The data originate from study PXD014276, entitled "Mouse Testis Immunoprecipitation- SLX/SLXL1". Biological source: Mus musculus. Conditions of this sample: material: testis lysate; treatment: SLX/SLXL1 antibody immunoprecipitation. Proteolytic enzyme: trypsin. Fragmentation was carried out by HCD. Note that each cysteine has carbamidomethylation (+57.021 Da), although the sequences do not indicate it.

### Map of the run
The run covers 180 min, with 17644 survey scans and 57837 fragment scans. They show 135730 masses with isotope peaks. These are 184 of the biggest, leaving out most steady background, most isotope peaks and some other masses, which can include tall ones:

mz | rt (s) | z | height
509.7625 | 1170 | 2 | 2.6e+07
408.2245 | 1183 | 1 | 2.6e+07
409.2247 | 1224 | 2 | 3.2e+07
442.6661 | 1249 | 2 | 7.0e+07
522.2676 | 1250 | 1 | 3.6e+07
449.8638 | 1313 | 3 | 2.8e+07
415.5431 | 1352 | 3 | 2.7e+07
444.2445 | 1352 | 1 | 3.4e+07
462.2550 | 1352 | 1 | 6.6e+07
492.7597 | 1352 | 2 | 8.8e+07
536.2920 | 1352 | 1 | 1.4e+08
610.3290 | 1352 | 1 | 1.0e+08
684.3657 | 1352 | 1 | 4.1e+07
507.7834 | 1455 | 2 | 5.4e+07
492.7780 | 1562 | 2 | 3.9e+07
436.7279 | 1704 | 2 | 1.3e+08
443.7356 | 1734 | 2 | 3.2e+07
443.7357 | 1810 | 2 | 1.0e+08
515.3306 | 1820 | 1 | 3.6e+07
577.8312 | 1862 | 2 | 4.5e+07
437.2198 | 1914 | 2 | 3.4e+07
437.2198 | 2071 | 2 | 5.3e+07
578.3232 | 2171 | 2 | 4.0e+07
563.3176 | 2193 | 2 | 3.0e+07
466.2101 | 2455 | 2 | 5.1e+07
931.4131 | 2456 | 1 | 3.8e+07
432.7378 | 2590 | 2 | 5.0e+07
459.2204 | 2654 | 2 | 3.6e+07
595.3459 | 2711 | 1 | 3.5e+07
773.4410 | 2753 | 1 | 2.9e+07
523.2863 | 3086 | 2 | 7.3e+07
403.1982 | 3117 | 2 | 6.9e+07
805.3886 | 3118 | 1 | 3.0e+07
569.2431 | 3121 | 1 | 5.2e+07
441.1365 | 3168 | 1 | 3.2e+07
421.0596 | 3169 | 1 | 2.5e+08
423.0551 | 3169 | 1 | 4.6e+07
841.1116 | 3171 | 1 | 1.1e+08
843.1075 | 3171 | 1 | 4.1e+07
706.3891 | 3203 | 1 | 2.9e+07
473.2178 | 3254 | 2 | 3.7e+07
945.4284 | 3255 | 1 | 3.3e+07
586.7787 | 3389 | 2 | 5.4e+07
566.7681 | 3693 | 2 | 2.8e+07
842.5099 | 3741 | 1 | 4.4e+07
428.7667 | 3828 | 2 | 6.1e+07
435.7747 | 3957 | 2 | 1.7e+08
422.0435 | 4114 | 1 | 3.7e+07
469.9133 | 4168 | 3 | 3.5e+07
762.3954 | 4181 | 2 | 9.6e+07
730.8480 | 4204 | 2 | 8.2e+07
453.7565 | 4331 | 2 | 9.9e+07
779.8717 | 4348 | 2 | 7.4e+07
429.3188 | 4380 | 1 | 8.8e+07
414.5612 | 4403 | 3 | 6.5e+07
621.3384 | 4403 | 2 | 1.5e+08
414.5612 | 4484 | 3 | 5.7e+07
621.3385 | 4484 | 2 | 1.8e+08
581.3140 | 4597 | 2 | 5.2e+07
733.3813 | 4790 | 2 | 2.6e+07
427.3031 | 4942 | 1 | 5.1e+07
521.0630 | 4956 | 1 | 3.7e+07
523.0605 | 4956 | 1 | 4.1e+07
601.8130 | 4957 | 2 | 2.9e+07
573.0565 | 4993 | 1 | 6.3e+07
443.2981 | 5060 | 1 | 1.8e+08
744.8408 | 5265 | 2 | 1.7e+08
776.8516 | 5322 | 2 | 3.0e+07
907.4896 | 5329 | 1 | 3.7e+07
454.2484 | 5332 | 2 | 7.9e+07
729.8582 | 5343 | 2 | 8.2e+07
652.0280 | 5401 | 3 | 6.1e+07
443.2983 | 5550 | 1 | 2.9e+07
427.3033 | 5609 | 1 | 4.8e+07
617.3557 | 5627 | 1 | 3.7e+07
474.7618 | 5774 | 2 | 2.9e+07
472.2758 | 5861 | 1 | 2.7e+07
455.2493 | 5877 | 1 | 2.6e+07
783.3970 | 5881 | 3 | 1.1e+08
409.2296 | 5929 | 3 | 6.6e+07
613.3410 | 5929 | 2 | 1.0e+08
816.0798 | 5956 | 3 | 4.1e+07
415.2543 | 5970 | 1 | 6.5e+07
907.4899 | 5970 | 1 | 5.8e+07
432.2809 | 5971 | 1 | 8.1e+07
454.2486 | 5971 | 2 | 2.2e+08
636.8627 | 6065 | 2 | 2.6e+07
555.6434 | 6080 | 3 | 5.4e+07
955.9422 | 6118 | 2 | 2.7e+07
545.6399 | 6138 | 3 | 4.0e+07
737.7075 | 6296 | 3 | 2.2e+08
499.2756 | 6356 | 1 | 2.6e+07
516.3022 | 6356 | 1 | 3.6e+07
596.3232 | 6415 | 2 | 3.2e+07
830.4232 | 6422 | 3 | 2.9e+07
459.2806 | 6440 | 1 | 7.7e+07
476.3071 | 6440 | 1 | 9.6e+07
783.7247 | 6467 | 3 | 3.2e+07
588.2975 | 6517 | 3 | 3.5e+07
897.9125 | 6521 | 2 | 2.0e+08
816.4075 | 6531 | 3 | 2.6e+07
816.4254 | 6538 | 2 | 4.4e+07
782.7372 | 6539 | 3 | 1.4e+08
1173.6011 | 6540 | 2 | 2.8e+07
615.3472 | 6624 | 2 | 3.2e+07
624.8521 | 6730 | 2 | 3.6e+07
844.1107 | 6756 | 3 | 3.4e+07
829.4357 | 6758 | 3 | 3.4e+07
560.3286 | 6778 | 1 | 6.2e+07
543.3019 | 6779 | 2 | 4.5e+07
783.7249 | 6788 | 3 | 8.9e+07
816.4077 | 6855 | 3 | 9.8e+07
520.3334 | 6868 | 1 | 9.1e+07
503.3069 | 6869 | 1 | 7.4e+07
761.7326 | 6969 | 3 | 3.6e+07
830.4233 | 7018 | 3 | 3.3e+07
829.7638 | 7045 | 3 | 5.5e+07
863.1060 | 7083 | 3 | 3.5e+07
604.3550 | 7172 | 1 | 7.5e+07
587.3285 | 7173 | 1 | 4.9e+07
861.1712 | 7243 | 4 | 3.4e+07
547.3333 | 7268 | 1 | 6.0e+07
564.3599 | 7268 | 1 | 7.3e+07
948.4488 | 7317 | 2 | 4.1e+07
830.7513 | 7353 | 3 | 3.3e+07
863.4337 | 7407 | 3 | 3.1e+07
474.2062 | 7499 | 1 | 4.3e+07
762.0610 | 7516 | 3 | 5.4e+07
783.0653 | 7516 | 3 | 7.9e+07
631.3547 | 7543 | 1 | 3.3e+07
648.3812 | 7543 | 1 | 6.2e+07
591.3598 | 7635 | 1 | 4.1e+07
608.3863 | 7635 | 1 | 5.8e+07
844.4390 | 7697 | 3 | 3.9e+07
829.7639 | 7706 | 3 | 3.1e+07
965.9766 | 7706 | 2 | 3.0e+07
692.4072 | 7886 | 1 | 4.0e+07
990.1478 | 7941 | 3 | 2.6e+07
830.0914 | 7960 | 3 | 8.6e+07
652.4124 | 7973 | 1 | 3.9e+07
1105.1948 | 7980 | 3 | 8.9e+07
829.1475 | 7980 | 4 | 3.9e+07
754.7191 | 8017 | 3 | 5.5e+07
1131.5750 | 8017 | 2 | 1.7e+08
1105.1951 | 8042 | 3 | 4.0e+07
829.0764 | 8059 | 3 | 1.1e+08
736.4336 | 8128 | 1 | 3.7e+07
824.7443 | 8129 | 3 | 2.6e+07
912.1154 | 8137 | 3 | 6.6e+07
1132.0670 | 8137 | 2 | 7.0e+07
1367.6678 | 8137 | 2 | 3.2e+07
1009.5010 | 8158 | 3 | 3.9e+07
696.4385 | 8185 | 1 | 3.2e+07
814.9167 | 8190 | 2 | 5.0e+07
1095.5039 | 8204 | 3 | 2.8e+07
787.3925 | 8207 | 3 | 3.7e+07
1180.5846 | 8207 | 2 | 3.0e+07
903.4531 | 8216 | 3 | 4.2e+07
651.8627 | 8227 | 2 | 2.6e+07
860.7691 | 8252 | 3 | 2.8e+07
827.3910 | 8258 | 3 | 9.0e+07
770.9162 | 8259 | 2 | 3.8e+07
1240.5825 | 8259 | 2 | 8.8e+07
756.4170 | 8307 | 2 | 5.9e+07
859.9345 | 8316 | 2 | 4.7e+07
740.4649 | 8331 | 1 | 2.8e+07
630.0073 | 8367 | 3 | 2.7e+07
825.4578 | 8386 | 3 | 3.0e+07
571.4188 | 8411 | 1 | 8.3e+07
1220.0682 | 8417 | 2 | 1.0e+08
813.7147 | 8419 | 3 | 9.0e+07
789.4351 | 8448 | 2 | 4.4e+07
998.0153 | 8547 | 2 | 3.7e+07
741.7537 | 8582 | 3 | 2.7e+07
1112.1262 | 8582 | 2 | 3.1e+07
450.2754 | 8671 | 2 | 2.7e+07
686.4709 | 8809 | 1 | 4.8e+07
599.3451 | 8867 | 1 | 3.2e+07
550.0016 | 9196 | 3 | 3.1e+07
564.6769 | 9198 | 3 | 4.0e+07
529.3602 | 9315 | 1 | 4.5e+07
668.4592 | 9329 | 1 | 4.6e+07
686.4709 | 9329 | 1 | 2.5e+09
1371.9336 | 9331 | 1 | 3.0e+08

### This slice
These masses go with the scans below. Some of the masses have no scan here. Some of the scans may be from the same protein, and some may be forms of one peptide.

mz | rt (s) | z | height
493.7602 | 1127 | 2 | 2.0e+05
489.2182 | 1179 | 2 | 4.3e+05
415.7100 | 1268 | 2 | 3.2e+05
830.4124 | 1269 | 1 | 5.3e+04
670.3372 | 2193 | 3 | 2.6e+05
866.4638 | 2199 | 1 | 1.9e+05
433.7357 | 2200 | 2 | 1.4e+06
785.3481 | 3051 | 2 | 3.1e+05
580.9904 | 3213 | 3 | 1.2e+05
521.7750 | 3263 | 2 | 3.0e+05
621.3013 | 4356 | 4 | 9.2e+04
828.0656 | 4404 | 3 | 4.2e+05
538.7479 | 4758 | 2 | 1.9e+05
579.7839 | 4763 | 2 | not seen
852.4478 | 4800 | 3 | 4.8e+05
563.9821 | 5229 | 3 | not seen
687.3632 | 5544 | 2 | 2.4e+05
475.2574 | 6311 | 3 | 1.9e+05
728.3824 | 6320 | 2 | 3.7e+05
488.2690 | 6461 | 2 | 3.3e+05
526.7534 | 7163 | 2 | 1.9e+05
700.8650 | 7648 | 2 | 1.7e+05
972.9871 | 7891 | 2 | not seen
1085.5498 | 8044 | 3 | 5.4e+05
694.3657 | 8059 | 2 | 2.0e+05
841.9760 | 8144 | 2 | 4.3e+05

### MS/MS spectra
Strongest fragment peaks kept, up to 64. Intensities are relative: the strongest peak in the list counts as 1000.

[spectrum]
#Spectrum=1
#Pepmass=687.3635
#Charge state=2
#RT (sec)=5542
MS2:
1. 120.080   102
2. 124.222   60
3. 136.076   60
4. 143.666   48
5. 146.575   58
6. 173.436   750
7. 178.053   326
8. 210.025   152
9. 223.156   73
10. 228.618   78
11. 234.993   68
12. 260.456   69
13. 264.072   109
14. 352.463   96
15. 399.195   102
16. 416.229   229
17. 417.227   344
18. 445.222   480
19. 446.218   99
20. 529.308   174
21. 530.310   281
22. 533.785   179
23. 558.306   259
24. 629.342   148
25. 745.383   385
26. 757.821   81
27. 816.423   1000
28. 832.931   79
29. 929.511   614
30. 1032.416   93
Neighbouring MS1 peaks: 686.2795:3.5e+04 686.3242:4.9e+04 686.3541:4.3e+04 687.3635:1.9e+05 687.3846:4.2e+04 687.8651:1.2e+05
Peak labels:
y4: 416.229
y5: 529.308
y7: 745.383
y8: 816.423
y9: 929.511
y10²⁺: 533.785
b4: 445.222
b5: 558.306
b6: 629.342
y4-NH3: 399.195
a4: 417.227
a5: 530.310
First choice: [Gln->pyro-Glu]-QPVHLASELPSGR
Confidence: very high, 99%
Source protein: Leucine-zipper-like transcriptional regulator 1 (Lztr1, Q9CQ33)

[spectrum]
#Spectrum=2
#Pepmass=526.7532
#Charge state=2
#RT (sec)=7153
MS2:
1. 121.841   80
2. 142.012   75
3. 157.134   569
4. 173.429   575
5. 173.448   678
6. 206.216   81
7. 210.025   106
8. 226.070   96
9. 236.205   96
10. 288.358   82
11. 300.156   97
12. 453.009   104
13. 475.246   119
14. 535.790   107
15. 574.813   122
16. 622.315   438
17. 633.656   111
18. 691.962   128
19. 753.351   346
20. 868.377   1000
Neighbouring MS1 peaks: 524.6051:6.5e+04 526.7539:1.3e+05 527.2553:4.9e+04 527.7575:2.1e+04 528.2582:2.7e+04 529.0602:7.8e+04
Peak labels:
y3: 475.246
y4: 622.315
y5: 753.351
y6: 868.377
b3: 300.156
a2: 157.134
First choice: ALDMFNWR
Confidence: very high, 99%
Source protein: Intraflagellar transport protein 140 homolog (Ift140, E9PY46)

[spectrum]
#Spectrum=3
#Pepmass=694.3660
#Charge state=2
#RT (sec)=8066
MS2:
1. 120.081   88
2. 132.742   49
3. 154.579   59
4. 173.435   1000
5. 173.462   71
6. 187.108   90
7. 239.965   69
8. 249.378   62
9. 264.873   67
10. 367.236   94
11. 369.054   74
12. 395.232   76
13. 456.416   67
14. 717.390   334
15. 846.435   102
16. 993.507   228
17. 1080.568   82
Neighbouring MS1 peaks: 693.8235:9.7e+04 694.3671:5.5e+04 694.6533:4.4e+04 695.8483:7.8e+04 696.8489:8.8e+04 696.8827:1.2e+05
Peak labels:
y7: 717.390
y8: 846.435
y9: 993.507
b4: 395.232
a4: 367.236
imm F: 120.081
First choice: [Gln->pyro-Glu]-QVAIFEPSGSTLR
Confidence: high, 90%
Source protein: Intraflagellar transport protein 140 homolog (Ift140, E9PY46)

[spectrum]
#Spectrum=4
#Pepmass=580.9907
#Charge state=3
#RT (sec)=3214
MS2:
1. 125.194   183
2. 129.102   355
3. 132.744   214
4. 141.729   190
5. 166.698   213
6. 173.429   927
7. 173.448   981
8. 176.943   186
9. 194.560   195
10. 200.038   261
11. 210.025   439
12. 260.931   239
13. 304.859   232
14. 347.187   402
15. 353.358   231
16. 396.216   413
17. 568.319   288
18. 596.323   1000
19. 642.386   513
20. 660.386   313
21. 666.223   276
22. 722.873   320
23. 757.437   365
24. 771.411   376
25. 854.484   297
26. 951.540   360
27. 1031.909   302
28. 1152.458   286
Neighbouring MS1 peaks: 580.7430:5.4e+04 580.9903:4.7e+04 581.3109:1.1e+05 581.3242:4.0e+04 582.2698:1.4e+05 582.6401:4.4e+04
Peak labels:
y6: 660.386
y7: 757.437
y8: 854.484
y9: 951.540
b6: 596.323
b7²⁺: 347.187
a6: 568.319
First choice: RSPSPAPPPPPPPPPPR
Confidence: high, 90%
Source protein: Serine/arginine repetitive matrix protein 1 (Srrm1, Q52KI8)

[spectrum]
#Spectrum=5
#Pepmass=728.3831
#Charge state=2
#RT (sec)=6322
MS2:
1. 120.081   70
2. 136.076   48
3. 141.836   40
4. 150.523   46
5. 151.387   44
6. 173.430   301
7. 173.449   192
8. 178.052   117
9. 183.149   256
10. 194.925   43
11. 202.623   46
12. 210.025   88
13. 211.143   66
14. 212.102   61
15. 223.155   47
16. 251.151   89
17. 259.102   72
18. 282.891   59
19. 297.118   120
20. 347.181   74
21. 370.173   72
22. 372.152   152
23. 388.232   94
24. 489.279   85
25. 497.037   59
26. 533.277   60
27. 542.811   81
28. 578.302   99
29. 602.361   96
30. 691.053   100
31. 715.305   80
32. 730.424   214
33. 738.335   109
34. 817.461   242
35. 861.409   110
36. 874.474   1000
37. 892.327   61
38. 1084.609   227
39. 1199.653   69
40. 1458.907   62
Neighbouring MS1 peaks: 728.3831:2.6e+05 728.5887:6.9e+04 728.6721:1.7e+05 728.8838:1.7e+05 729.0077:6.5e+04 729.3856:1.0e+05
Peak labels:
y4: 388.232
y5: 489.279
y6: 602.361
y8: 730.424
y9: 817.461
y10: 874.474
y12: 1084.609
y12²⁺: 542.811
b5: 372.152
b4-H2O: 297.118
internal PI-CO: 183.149
internal PI: 211.143
internal GGP: 212.102
internal GSGG: 259.102
First choice: [Acetyl]-AGSGGPIGSGALTGGVR
Confidence: high, 90%
Source protein: Leucine-zipper-like transcriptional regulator 1 (Lztr1, Q9CQ33)

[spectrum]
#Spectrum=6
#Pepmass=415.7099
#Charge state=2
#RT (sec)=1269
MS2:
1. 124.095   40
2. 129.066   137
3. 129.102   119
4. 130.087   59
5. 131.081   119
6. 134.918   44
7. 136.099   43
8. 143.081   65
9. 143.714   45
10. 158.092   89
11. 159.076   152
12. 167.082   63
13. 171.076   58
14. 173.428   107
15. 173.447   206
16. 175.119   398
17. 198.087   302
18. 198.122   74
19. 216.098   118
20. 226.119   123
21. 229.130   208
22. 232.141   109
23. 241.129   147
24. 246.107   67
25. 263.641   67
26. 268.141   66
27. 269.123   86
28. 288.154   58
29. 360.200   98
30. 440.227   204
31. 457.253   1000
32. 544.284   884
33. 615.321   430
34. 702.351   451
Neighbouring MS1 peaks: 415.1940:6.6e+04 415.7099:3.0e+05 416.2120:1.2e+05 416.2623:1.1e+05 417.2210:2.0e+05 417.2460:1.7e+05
Peak labels:
y1: 175.119
y2: 232.141
y3: 360.200
y4: 457.253
y4²⁺: 229.130
y5: 544.284
y6: 615.321
y7: 702.351
b2: 129.066
b3: 216.098
y1-NH3: 158.092
y4-NH3: 440.227
y5-H2O²⁺: 263.641
b3-H2O: 198.087
b4-H2O: 269.123
internal AS-CO: 131.081
internal AS: 159.076
internal PQ-CO: 198.122
internal PQ: 226.119
internal SAS: 246.107
First choice: GASASPQGR
Confidence: very high, 99%
Source protein: Serine/arginine repetitive matrix protein 1 (Srrm1, Q52KI8)

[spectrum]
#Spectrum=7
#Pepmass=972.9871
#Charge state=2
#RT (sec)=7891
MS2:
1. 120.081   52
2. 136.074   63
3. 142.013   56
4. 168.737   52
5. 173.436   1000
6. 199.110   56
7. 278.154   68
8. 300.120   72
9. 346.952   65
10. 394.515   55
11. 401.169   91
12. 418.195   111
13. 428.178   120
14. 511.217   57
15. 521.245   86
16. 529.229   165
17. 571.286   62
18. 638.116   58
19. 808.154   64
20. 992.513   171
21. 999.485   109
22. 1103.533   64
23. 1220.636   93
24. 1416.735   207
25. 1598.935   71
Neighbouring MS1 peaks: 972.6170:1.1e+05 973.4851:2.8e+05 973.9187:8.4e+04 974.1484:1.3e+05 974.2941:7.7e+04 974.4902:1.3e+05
Peak labels:
y2: 278.154
y4: 521.245
y9: 992.513
y11: 1220.636
y13: 1416.735
b2: 199.110
b4: 401.169
b5: 529.229
b5-H2O: 511.217
internal PSD: 300.120
internal PSDQ: 428.178
First choice: TPSDQPVDIGTSLIQDMK
Confidence: high, 90%
Source protein: Leucine-zipper-like transcriptional regulator 1 (Lztr1, Q9CQ33)

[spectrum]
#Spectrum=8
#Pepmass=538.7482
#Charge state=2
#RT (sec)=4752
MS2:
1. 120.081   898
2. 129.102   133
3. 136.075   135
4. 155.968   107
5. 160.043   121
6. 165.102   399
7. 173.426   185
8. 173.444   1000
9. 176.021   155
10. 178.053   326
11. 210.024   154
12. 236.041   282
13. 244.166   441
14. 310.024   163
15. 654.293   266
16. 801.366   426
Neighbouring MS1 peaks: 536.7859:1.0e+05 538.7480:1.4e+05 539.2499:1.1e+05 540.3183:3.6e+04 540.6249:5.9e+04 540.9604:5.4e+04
Peak labels:
y2: 244.166
y5: 654.293
y6: 801.366
y1-H2O: 129.102
imm F: 120.081
imm Y: 136.075
First choice: FQFSCYPK
Confidence: high, 90%
Source protein: Leucine-zipper-like transcriptional regulator 1 (Lztr1, Q9CQ33)

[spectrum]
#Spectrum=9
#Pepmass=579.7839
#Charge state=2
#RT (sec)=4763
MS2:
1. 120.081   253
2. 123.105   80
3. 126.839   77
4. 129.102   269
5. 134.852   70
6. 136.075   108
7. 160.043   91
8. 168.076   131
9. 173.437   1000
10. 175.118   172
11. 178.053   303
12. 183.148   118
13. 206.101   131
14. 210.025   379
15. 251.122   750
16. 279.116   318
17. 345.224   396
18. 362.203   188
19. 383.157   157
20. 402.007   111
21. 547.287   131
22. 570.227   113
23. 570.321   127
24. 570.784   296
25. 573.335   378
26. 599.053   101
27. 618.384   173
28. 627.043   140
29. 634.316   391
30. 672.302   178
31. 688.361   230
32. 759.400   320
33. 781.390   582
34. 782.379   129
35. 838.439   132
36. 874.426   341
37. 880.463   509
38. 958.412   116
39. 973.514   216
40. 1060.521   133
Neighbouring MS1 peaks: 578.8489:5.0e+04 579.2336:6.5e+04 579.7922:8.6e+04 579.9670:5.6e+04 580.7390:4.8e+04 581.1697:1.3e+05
Peak labels:
y4: 362.203
y6: 547.287
y7: 634.316
y8: 781.390
y9: 880.463
b2: 279.116
y1-H2O: 129.102
a2: 251.122
prec-H2O²⁺: 570.784
imm F: 120.081
First choice: MFVFSGQSGAK
Confidence: very high, 99%
Source protein: Leucine-zipper-like transcriptional regulator 1 (Lztr1, Q9CQ33)

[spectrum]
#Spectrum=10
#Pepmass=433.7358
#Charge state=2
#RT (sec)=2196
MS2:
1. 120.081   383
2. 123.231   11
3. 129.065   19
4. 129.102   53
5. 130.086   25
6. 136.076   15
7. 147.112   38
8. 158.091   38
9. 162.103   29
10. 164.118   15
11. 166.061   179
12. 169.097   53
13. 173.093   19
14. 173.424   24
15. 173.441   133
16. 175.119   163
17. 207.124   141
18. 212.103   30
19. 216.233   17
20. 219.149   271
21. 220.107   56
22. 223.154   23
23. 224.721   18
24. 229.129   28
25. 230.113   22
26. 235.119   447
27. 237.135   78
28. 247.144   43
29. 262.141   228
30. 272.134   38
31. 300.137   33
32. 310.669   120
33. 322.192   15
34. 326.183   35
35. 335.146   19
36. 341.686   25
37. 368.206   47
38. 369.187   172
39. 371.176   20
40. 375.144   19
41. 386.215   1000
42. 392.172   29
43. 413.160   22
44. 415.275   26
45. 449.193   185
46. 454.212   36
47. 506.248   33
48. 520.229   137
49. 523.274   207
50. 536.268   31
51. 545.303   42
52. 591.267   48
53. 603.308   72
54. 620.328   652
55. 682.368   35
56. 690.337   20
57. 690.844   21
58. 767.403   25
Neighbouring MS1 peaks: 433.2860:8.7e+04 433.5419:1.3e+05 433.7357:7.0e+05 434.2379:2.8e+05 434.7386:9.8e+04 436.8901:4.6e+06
Peak labels:
y1: 175.119
y3: 386.215
y4: 523.274
y4²⁺: 262.141
y5: 620.328
y5²⁺: 310.669
y6: 767.403
b2: 247.144
y1-NH3: 158.091
y2-NH3: 272.134
y3-H2O: 368.206
y3-NH3: 369.187
y4-NH3: 506.248
b3-H2O: 326.183
a2: 219.149
internal PH-CO: 207.124
internal PN: 212.103
internal PH: 235.119
imm F: 120.081
First choice: VFPHPNR
Confidence: very high, 99%
Source protein: Y-box-binding protein 3 (Ybx3, Q9JKB3)

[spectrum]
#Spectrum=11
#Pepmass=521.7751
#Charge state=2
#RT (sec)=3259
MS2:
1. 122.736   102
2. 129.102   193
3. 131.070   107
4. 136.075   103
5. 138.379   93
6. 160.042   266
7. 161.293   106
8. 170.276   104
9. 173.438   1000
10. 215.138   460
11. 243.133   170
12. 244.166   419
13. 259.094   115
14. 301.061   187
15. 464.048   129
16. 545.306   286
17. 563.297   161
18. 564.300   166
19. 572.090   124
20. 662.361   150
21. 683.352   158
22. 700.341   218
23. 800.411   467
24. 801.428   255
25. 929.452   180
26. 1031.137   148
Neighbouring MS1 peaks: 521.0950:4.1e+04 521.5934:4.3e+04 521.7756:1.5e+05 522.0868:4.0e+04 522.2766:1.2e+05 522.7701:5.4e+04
Peak labels:
y2: 244.166
y8: 800.411
y9: 929.452
b2: 243.133
y1-H2O: 129.102
a2: 215.138
First choice: LEEDGALAPK
Confidence: high, 90%
Source protein: Leucine-zipper-like transcriptional regulator 1 (Lztr1, Q9CQ33)

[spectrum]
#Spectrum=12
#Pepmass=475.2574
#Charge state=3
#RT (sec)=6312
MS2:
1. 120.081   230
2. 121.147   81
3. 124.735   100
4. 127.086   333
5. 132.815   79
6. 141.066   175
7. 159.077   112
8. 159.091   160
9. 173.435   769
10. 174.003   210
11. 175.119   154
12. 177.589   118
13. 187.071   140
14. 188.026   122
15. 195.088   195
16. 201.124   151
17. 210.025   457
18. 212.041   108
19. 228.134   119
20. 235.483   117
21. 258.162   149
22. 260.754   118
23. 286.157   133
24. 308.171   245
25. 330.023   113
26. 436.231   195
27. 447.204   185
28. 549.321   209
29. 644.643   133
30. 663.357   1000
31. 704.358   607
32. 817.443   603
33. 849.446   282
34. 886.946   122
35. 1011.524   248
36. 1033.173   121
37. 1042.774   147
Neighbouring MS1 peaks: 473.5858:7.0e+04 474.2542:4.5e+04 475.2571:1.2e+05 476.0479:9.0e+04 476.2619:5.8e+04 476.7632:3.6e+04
Peak labels:
y1: 175.119
y6: 704.358
y7: 817.443
y9: 1011.524
b2: 187.071
a2: 159.077
internal LGH: 308.171
First choice: ADLLGHLTGELER
Confidence: high, 90%
Source protein: Centrosomal protein of 164 kDa (Cep164, Q5DU05)

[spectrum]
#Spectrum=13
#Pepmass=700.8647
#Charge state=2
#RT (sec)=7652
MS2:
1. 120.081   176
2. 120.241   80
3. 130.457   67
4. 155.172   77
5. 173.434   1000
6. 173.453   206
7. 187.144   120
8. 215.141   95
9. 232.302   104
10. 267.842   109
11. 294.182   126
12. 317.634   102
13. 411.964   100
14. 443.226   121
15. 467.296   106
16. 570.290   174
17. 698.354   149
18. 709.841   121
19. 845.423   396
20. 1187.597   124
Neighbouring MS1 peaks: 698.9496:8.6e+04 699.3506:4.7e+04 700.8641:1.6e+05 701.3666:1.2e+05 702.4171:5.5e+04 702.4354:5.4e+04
Peak labels:
y2: 294.182
y4: 570.290
y5: 698.354
y6: 845.423
b2: 215.141
b4: 443.226
a2: 187.144
imm F: 120.081
First choice: ITNNLFQFEFK
Confidence: very high, 99%
Source protein: Leucine-zipper-like transcriptional regulator 1 (Lztr1, Q9CQ33)

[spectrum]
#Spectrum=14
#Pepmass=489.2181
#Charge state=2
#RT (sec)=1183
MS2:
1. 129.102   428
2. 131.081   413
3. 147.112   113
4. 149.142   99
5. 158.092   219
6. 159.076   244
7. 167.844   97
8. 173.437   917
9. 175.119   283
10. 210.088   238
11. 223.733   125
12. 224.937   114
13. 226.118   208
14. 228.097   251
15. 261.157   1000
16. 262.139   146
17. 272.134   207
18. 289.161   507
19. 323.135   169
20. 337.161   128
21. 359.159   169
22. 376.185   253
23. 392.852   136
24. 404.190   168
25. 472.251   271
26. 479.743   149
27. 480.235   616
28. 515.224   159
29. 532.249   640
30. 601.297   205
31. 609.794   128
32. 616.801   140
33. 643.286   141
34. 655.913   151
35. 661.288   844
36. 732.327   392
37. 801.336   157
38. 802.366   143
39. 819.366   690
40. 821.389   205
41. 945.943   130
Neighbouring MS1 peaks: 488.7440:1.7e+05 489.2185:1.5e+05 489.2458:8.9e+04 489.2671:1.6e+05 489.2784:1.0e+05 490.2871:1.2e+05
Peak labels:
y1: 175.119
y2: 289.161
y3: 404.190
y4: 532.249
y5: 661.288
y6: 732.327
y7: 819.366
b2: 159.076
y1-NH3: 158.092
y2-NH3: 272.134
y4-NH3: 515.224
y5-H2O: 643.286
b3-H2O: 228.097
a2: 131.081
First choice: GTSAEQDNR
Confidence: very high, 99%
Source protein: Serine/arginine repetitive matrix protein 1 (Srrm1, Q52KI8)

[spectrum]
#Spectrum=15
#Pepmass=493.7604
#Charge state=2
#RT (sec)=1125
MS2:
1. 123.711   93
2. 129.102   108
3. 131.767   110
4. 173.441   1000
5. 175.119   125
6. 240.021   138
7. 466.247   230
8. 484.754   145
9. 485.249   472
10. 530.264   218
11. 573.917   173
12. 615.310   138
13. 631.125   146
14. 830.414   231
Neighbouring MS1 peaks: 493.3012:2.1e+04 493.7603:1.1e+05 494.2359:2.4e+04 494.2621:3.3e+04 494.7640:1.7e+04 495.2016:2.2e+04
Peak labels:
y1: 175.119
y6: 615.310
y9: 830.414
b6: 530.264
prec-H2O²⁺: 484.754
prec-NH3²⁺: 485.249
First choice: RGASASPQGR
Confidence: high, 90%
Source protein: Serine/arginine repetitive matrix protein 1 (Srrm1, Q52KI8)

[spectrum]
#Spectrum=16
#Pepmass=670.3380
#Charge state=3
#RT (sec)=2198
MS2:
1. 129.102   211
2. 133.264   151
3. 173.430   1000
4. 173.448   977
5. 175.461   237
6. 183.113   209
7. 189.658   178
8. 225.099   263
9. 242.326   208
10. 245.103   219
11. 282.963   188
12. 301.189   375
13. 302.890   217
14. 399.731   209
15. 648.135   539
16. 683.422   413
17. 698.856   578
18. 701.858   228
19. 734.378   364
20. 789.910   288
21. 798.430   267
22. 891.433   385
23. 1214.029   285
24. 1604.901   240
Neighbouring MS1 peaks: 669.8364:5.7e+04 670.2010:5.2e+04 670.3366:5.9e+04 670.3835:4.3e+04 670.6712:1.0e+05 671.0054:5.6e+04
Peak labels: no ion series assigned
First choice: unidentified

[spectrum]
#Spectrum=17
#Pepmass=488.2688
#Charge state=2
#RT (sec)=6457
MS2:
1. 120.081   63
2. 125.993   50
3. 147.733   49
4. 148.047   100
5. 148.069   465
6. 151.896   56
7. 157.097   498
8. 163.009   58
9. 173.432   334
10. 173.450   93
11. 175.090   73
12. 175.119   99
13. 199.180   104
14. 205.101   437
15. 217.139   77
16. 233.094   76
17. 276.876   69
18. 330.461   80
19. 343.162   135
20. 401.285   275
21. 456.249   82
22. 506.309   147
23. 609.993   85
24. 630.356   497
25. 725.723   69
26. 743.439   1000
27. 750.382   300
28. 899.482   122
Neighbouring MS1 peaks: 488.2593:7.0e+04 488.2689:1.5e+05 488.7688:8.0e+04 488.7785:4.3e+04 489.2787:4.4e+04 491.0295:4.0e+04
Peak labels:
y1: 175.119
y3: 401.285
y5: 630.356
y6: 743.439
b2: 233.094
a2: 205.101
internal LND: 343.162
First choice: TMLNDLLR
Confidence: very high, 98%
Source protein: Leucine-zipper-like transcriptional regulator 1 (Lztr1, Q9CQ33)

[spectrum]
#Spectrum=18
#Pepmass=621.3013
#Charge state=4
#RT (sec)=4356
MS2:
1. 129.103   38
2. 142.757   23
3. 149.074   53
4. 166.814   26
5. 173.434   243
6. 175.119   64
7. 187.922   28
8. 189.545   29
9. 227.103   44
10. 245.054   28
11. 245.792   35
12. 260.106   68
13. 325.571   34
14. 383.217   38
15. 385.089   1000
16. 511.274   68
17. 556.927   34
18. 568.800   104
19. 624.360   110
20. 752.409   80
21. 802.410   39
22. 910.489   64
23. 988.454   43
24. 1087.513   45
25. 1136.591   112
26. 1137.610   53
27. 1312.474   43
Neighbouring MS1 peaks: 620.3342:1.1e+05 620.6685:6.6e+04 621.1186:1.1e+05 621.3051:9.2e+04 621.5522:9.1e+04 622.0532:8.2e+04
Peak labels:
y1: 175.119
y3: 383.217
y4: 511.274
y5: 624.360
y6: 752.409
y8: 910.489
y10: 1136.591
y10²⁺: 568.800
b2: 260.106
First choice: MQAGEIGEMKDGVPEGTQLQAHR
Confidence: high, 90%
Source protein: Y-box-binding protein 3 (Ybx3, Q9JKB3)

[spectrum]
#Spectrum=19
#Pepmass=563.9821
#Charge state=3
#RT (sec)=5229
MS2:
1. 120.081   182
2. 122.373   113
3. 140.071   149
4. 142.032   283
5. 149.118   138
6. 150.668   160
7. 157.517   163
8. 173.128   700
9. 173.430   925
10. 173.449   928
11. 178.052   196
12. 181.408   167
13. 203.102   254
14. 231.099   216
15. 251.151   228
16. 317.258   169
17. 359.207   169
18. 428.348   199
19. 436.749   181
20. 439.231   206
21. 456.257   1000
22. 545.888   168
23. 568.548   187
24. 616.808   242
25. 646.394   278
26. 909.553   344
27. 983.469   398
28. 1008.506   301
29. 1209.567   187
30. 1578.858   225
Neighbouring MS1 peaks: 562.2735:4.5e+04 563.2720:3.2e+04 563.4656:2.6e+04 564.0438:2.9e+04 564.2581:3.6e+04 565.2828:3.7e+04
Peak labels:
y3: 359.207
y4: 456.257
y9: 909.553
b10: 1008.506
y4-NH3: 439.231
a2: 173.128
First choice: TVDTVHQGLGLLPPSR
Confidence: high, 90%
Source protein: Intraflagellar transport protein 140 homolog (Ift140, E9PY46)

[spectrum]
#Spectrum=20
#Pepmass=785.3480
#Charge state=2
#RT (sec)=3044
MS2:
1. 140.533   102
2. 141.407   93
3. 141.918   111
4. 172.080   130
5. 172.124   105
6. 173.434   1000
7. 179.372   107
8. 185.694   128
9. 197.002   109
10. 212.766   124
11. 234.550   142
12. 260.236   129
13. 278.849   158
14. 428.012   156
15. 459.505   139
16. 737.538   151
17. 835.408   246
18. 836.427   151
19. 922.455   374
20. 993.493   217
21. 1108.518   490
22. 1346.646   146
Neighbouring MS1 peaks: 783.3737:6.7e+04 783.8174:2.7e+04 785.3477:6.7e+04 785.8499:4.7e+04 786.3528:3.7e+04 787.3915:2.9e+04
Peak labels:
y7: 835.408
y8: 922.455
y9: 993.493
y10: 1108.518
First choice: ASSSEDASTLTSEER
Confidence: high, 90%
Source protein: Leucine-zipper-like transcriptional regulator 1 (Lztr1, Q9CQ33)

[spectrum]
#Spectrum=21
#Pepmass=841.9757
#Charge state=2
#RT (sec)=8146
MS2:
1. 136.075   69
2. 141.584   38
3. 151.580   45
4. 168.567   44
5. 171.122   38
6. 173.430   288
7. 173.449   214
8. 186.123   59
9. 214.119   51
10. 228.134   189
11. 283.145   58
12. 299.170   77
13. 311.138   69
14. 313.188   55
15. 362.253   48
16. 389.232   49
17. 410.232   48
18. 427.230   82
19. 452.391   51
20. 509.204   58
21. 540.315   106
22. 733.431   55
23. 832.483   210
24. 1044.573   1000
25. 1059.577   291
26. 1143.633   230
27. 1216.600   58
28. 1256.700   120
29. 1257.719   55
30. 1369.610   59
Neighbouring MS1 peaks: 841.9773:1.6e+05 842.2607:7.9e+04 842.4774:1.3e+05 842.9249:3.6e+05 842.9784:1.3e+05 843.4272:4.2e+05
Peak labels:
y7: 733.431
y8: 832.483
y10: 1044.573
y11: 1143.633
y12: 1256.700
b2: 228.134
b3: 299.170
b4: 427.230
b5: 540.315
internal LAQ: 313.188
First choice: NLAQLVPDVGSITSLR
Confidence: high, 90%
Source protein: Intraflagellar transport protein 140 homolog (Ift140, E9PY46)

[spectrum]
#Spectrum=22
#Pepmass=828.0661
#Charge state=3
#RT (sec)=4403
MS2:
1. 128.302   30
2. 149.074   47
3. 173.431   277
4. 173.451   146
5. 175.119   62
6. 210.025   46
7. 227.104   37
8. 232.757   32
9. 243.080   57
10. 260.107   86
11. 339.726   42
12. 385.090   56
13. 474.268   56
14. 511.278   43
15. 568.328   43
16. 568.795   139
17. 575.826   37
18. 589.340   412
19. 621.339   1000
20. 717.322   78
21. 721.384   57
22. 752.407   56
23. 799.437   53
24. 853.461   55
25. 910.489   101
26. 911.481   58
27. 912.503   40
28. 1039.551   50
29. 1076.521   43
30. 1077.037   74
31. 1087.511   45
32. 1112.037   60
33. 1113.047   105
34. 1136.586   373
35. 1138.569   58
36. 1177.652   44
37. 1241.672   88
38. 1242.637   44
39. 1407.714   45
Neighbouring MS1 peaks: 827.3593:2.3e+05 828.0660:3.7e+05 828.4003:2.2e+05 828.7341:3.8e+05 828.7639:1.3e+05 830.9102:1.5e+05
Same neutral mass as scan 18, in a different charge state. Shared peaks include scan 18's b2, y1, y4, y6, y8, y10 and y10²⁺.
Peak labels:
y1: 175.119
y4: 511.278
y6: 752.407
y7: 853.461
y8: 910.489
y10: 1136.586
y10²⁺: 568.795
y13: 1407.714
y20²⁺: 1076.521
y21²⁺: 1112.037
b2: 260.107
b2-NH3: 243.080
First choice: MQAGEIGEMKDGVPEGTQLQAHR
Confidence: high, 90%
Source protein: Y-box-binding protein 3 (Ybx3, Q9JKB3)

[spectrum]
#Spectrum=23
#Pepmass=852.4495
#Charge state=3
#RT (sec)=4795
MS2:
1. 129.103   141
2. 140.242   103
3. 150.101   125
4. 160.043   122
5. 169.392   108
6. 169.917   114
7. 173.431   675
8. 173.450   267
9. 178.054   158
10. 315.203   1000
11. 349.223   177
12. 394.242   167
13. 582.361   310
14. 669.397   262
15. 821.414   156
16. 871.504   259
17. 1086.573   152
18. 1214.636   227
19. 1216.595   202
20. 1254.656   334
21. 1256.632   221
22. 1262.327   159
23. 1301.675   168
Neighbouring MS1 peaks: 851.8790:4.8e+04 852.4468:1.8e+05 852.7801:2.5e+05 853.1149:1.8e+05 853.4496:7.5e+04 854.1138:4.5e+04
Peak labels:
y3: 315.203
y6: 582.361
y7: 669.397
y12: 1254.656
b4: 394.242
b9: 871.504
b11: 1086.573
b12: 1214.636
b13: 1301.675
y1-H2O: 129.103
First choice: KPPAPPSPVQSQSPSTNWSPAVPAK
Confidence: high, 90%
Source protein: Serine/arginine repetitive matrix protein 1 (Srrm1, Q52KI8)

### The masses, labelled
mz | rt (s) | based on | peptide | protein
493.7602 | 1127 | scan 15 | RGASASPQGR | Srrm1
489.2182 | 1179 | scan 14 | GTSAEQDNR | Srrm1
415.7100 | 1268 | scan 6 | GASASPQGR | Srrm1
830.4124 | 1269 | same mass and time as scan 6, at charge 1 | GASASPQGR | Srrm1
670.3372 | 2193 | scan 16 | no label | -
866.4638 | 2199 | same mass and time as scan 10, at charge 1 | VFPHPNR | Ybx3
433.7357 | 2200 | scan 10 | VFPHPNR | Ybx3
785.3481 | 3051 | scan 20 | ASSSEDASTLTSEER | Lztr1
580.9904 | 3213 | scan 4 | RSPSPAPPPPPPPPPPR | Srrm1
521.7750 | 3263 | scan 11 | LEEDGALAPK | Lztr1
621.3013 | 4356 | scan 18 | MQAGEIGEMKDGVPEGTQLQAHR | Ybx3
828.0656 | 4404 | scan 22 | MQAGEIGEMKDGVPEGTQLQAHR | Ybx3
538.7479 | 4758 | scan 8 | FQFSCYPK | Lztr1
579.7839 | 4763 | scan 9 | MFVFSGQSGAK | Lztr1
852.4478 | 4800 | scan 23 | KPPAPPSPVQSQSPSTNWSPAVPAK | Srrm1
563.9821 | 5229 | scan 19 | TVDTVHQGLGLLPPSR | Ift140
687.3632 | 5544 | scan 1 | [Gln->pyro-Glu]-QPVHLASELPSGR | Lztr1
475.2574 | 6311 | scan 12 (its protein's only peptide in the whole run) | ADLLGHLTGELER | Cep164 (rests on one peptide)
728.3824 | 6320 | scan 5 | [Acetyl]-AGSGGPIGSGALTGGVR | Lztr1
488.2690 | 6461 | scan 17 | TMLNDLLR | Lztr1
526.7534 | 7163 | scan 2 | ALDMFNWR | Ift140
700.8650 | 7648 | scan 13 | ITNNLFQFEFK | Lztr1
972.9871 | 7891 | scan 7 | TPSDQPVDIGTSLIQDMK | Lztr1
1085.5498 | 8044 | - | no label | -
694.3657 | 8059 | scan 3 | [Gln->pyro-Glu]-QVAIFEPSGSTLR | Ift140
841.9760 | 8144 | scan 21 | NLAQLVPDVGSITSLR | Ift140

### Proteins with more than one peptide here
- Scans 1, 5, 7, 8, 9, 11, 13, 17 and 20: 9 peptides of Leucine-zipper-like transcriptional regulator 1 (Lztr1, Q9CQ33). These scans cover residues 2-18, 87-94, 237-258, 338-352, 373-385, 416-423, 482-491 and 636-653 of its 837 residues.
- Scans 2, 3, 19 and 21: 4 peptides of Intraflagellar transport protein 140 homolog (Ift140, E9PY46). These scans cover residues 180-187, 463-475, 561-576 and 1420-1435 of its 1464 residues.
- Scans 4, 6, 14, 15 and 23: 5 peptides of Serine/arginine repetitive matrix protein 1 (Srrm1, Q52KI8). These scans cover residues 8-16, 571-587, 720-729 and 804-828 of its 946 residues.
- Scans 10, 18 and 22: 2 peptides of Y-box-binding protein 3 (Ybx3, Q9JKB3). These scans cover residues 244-273 of its 361 residues.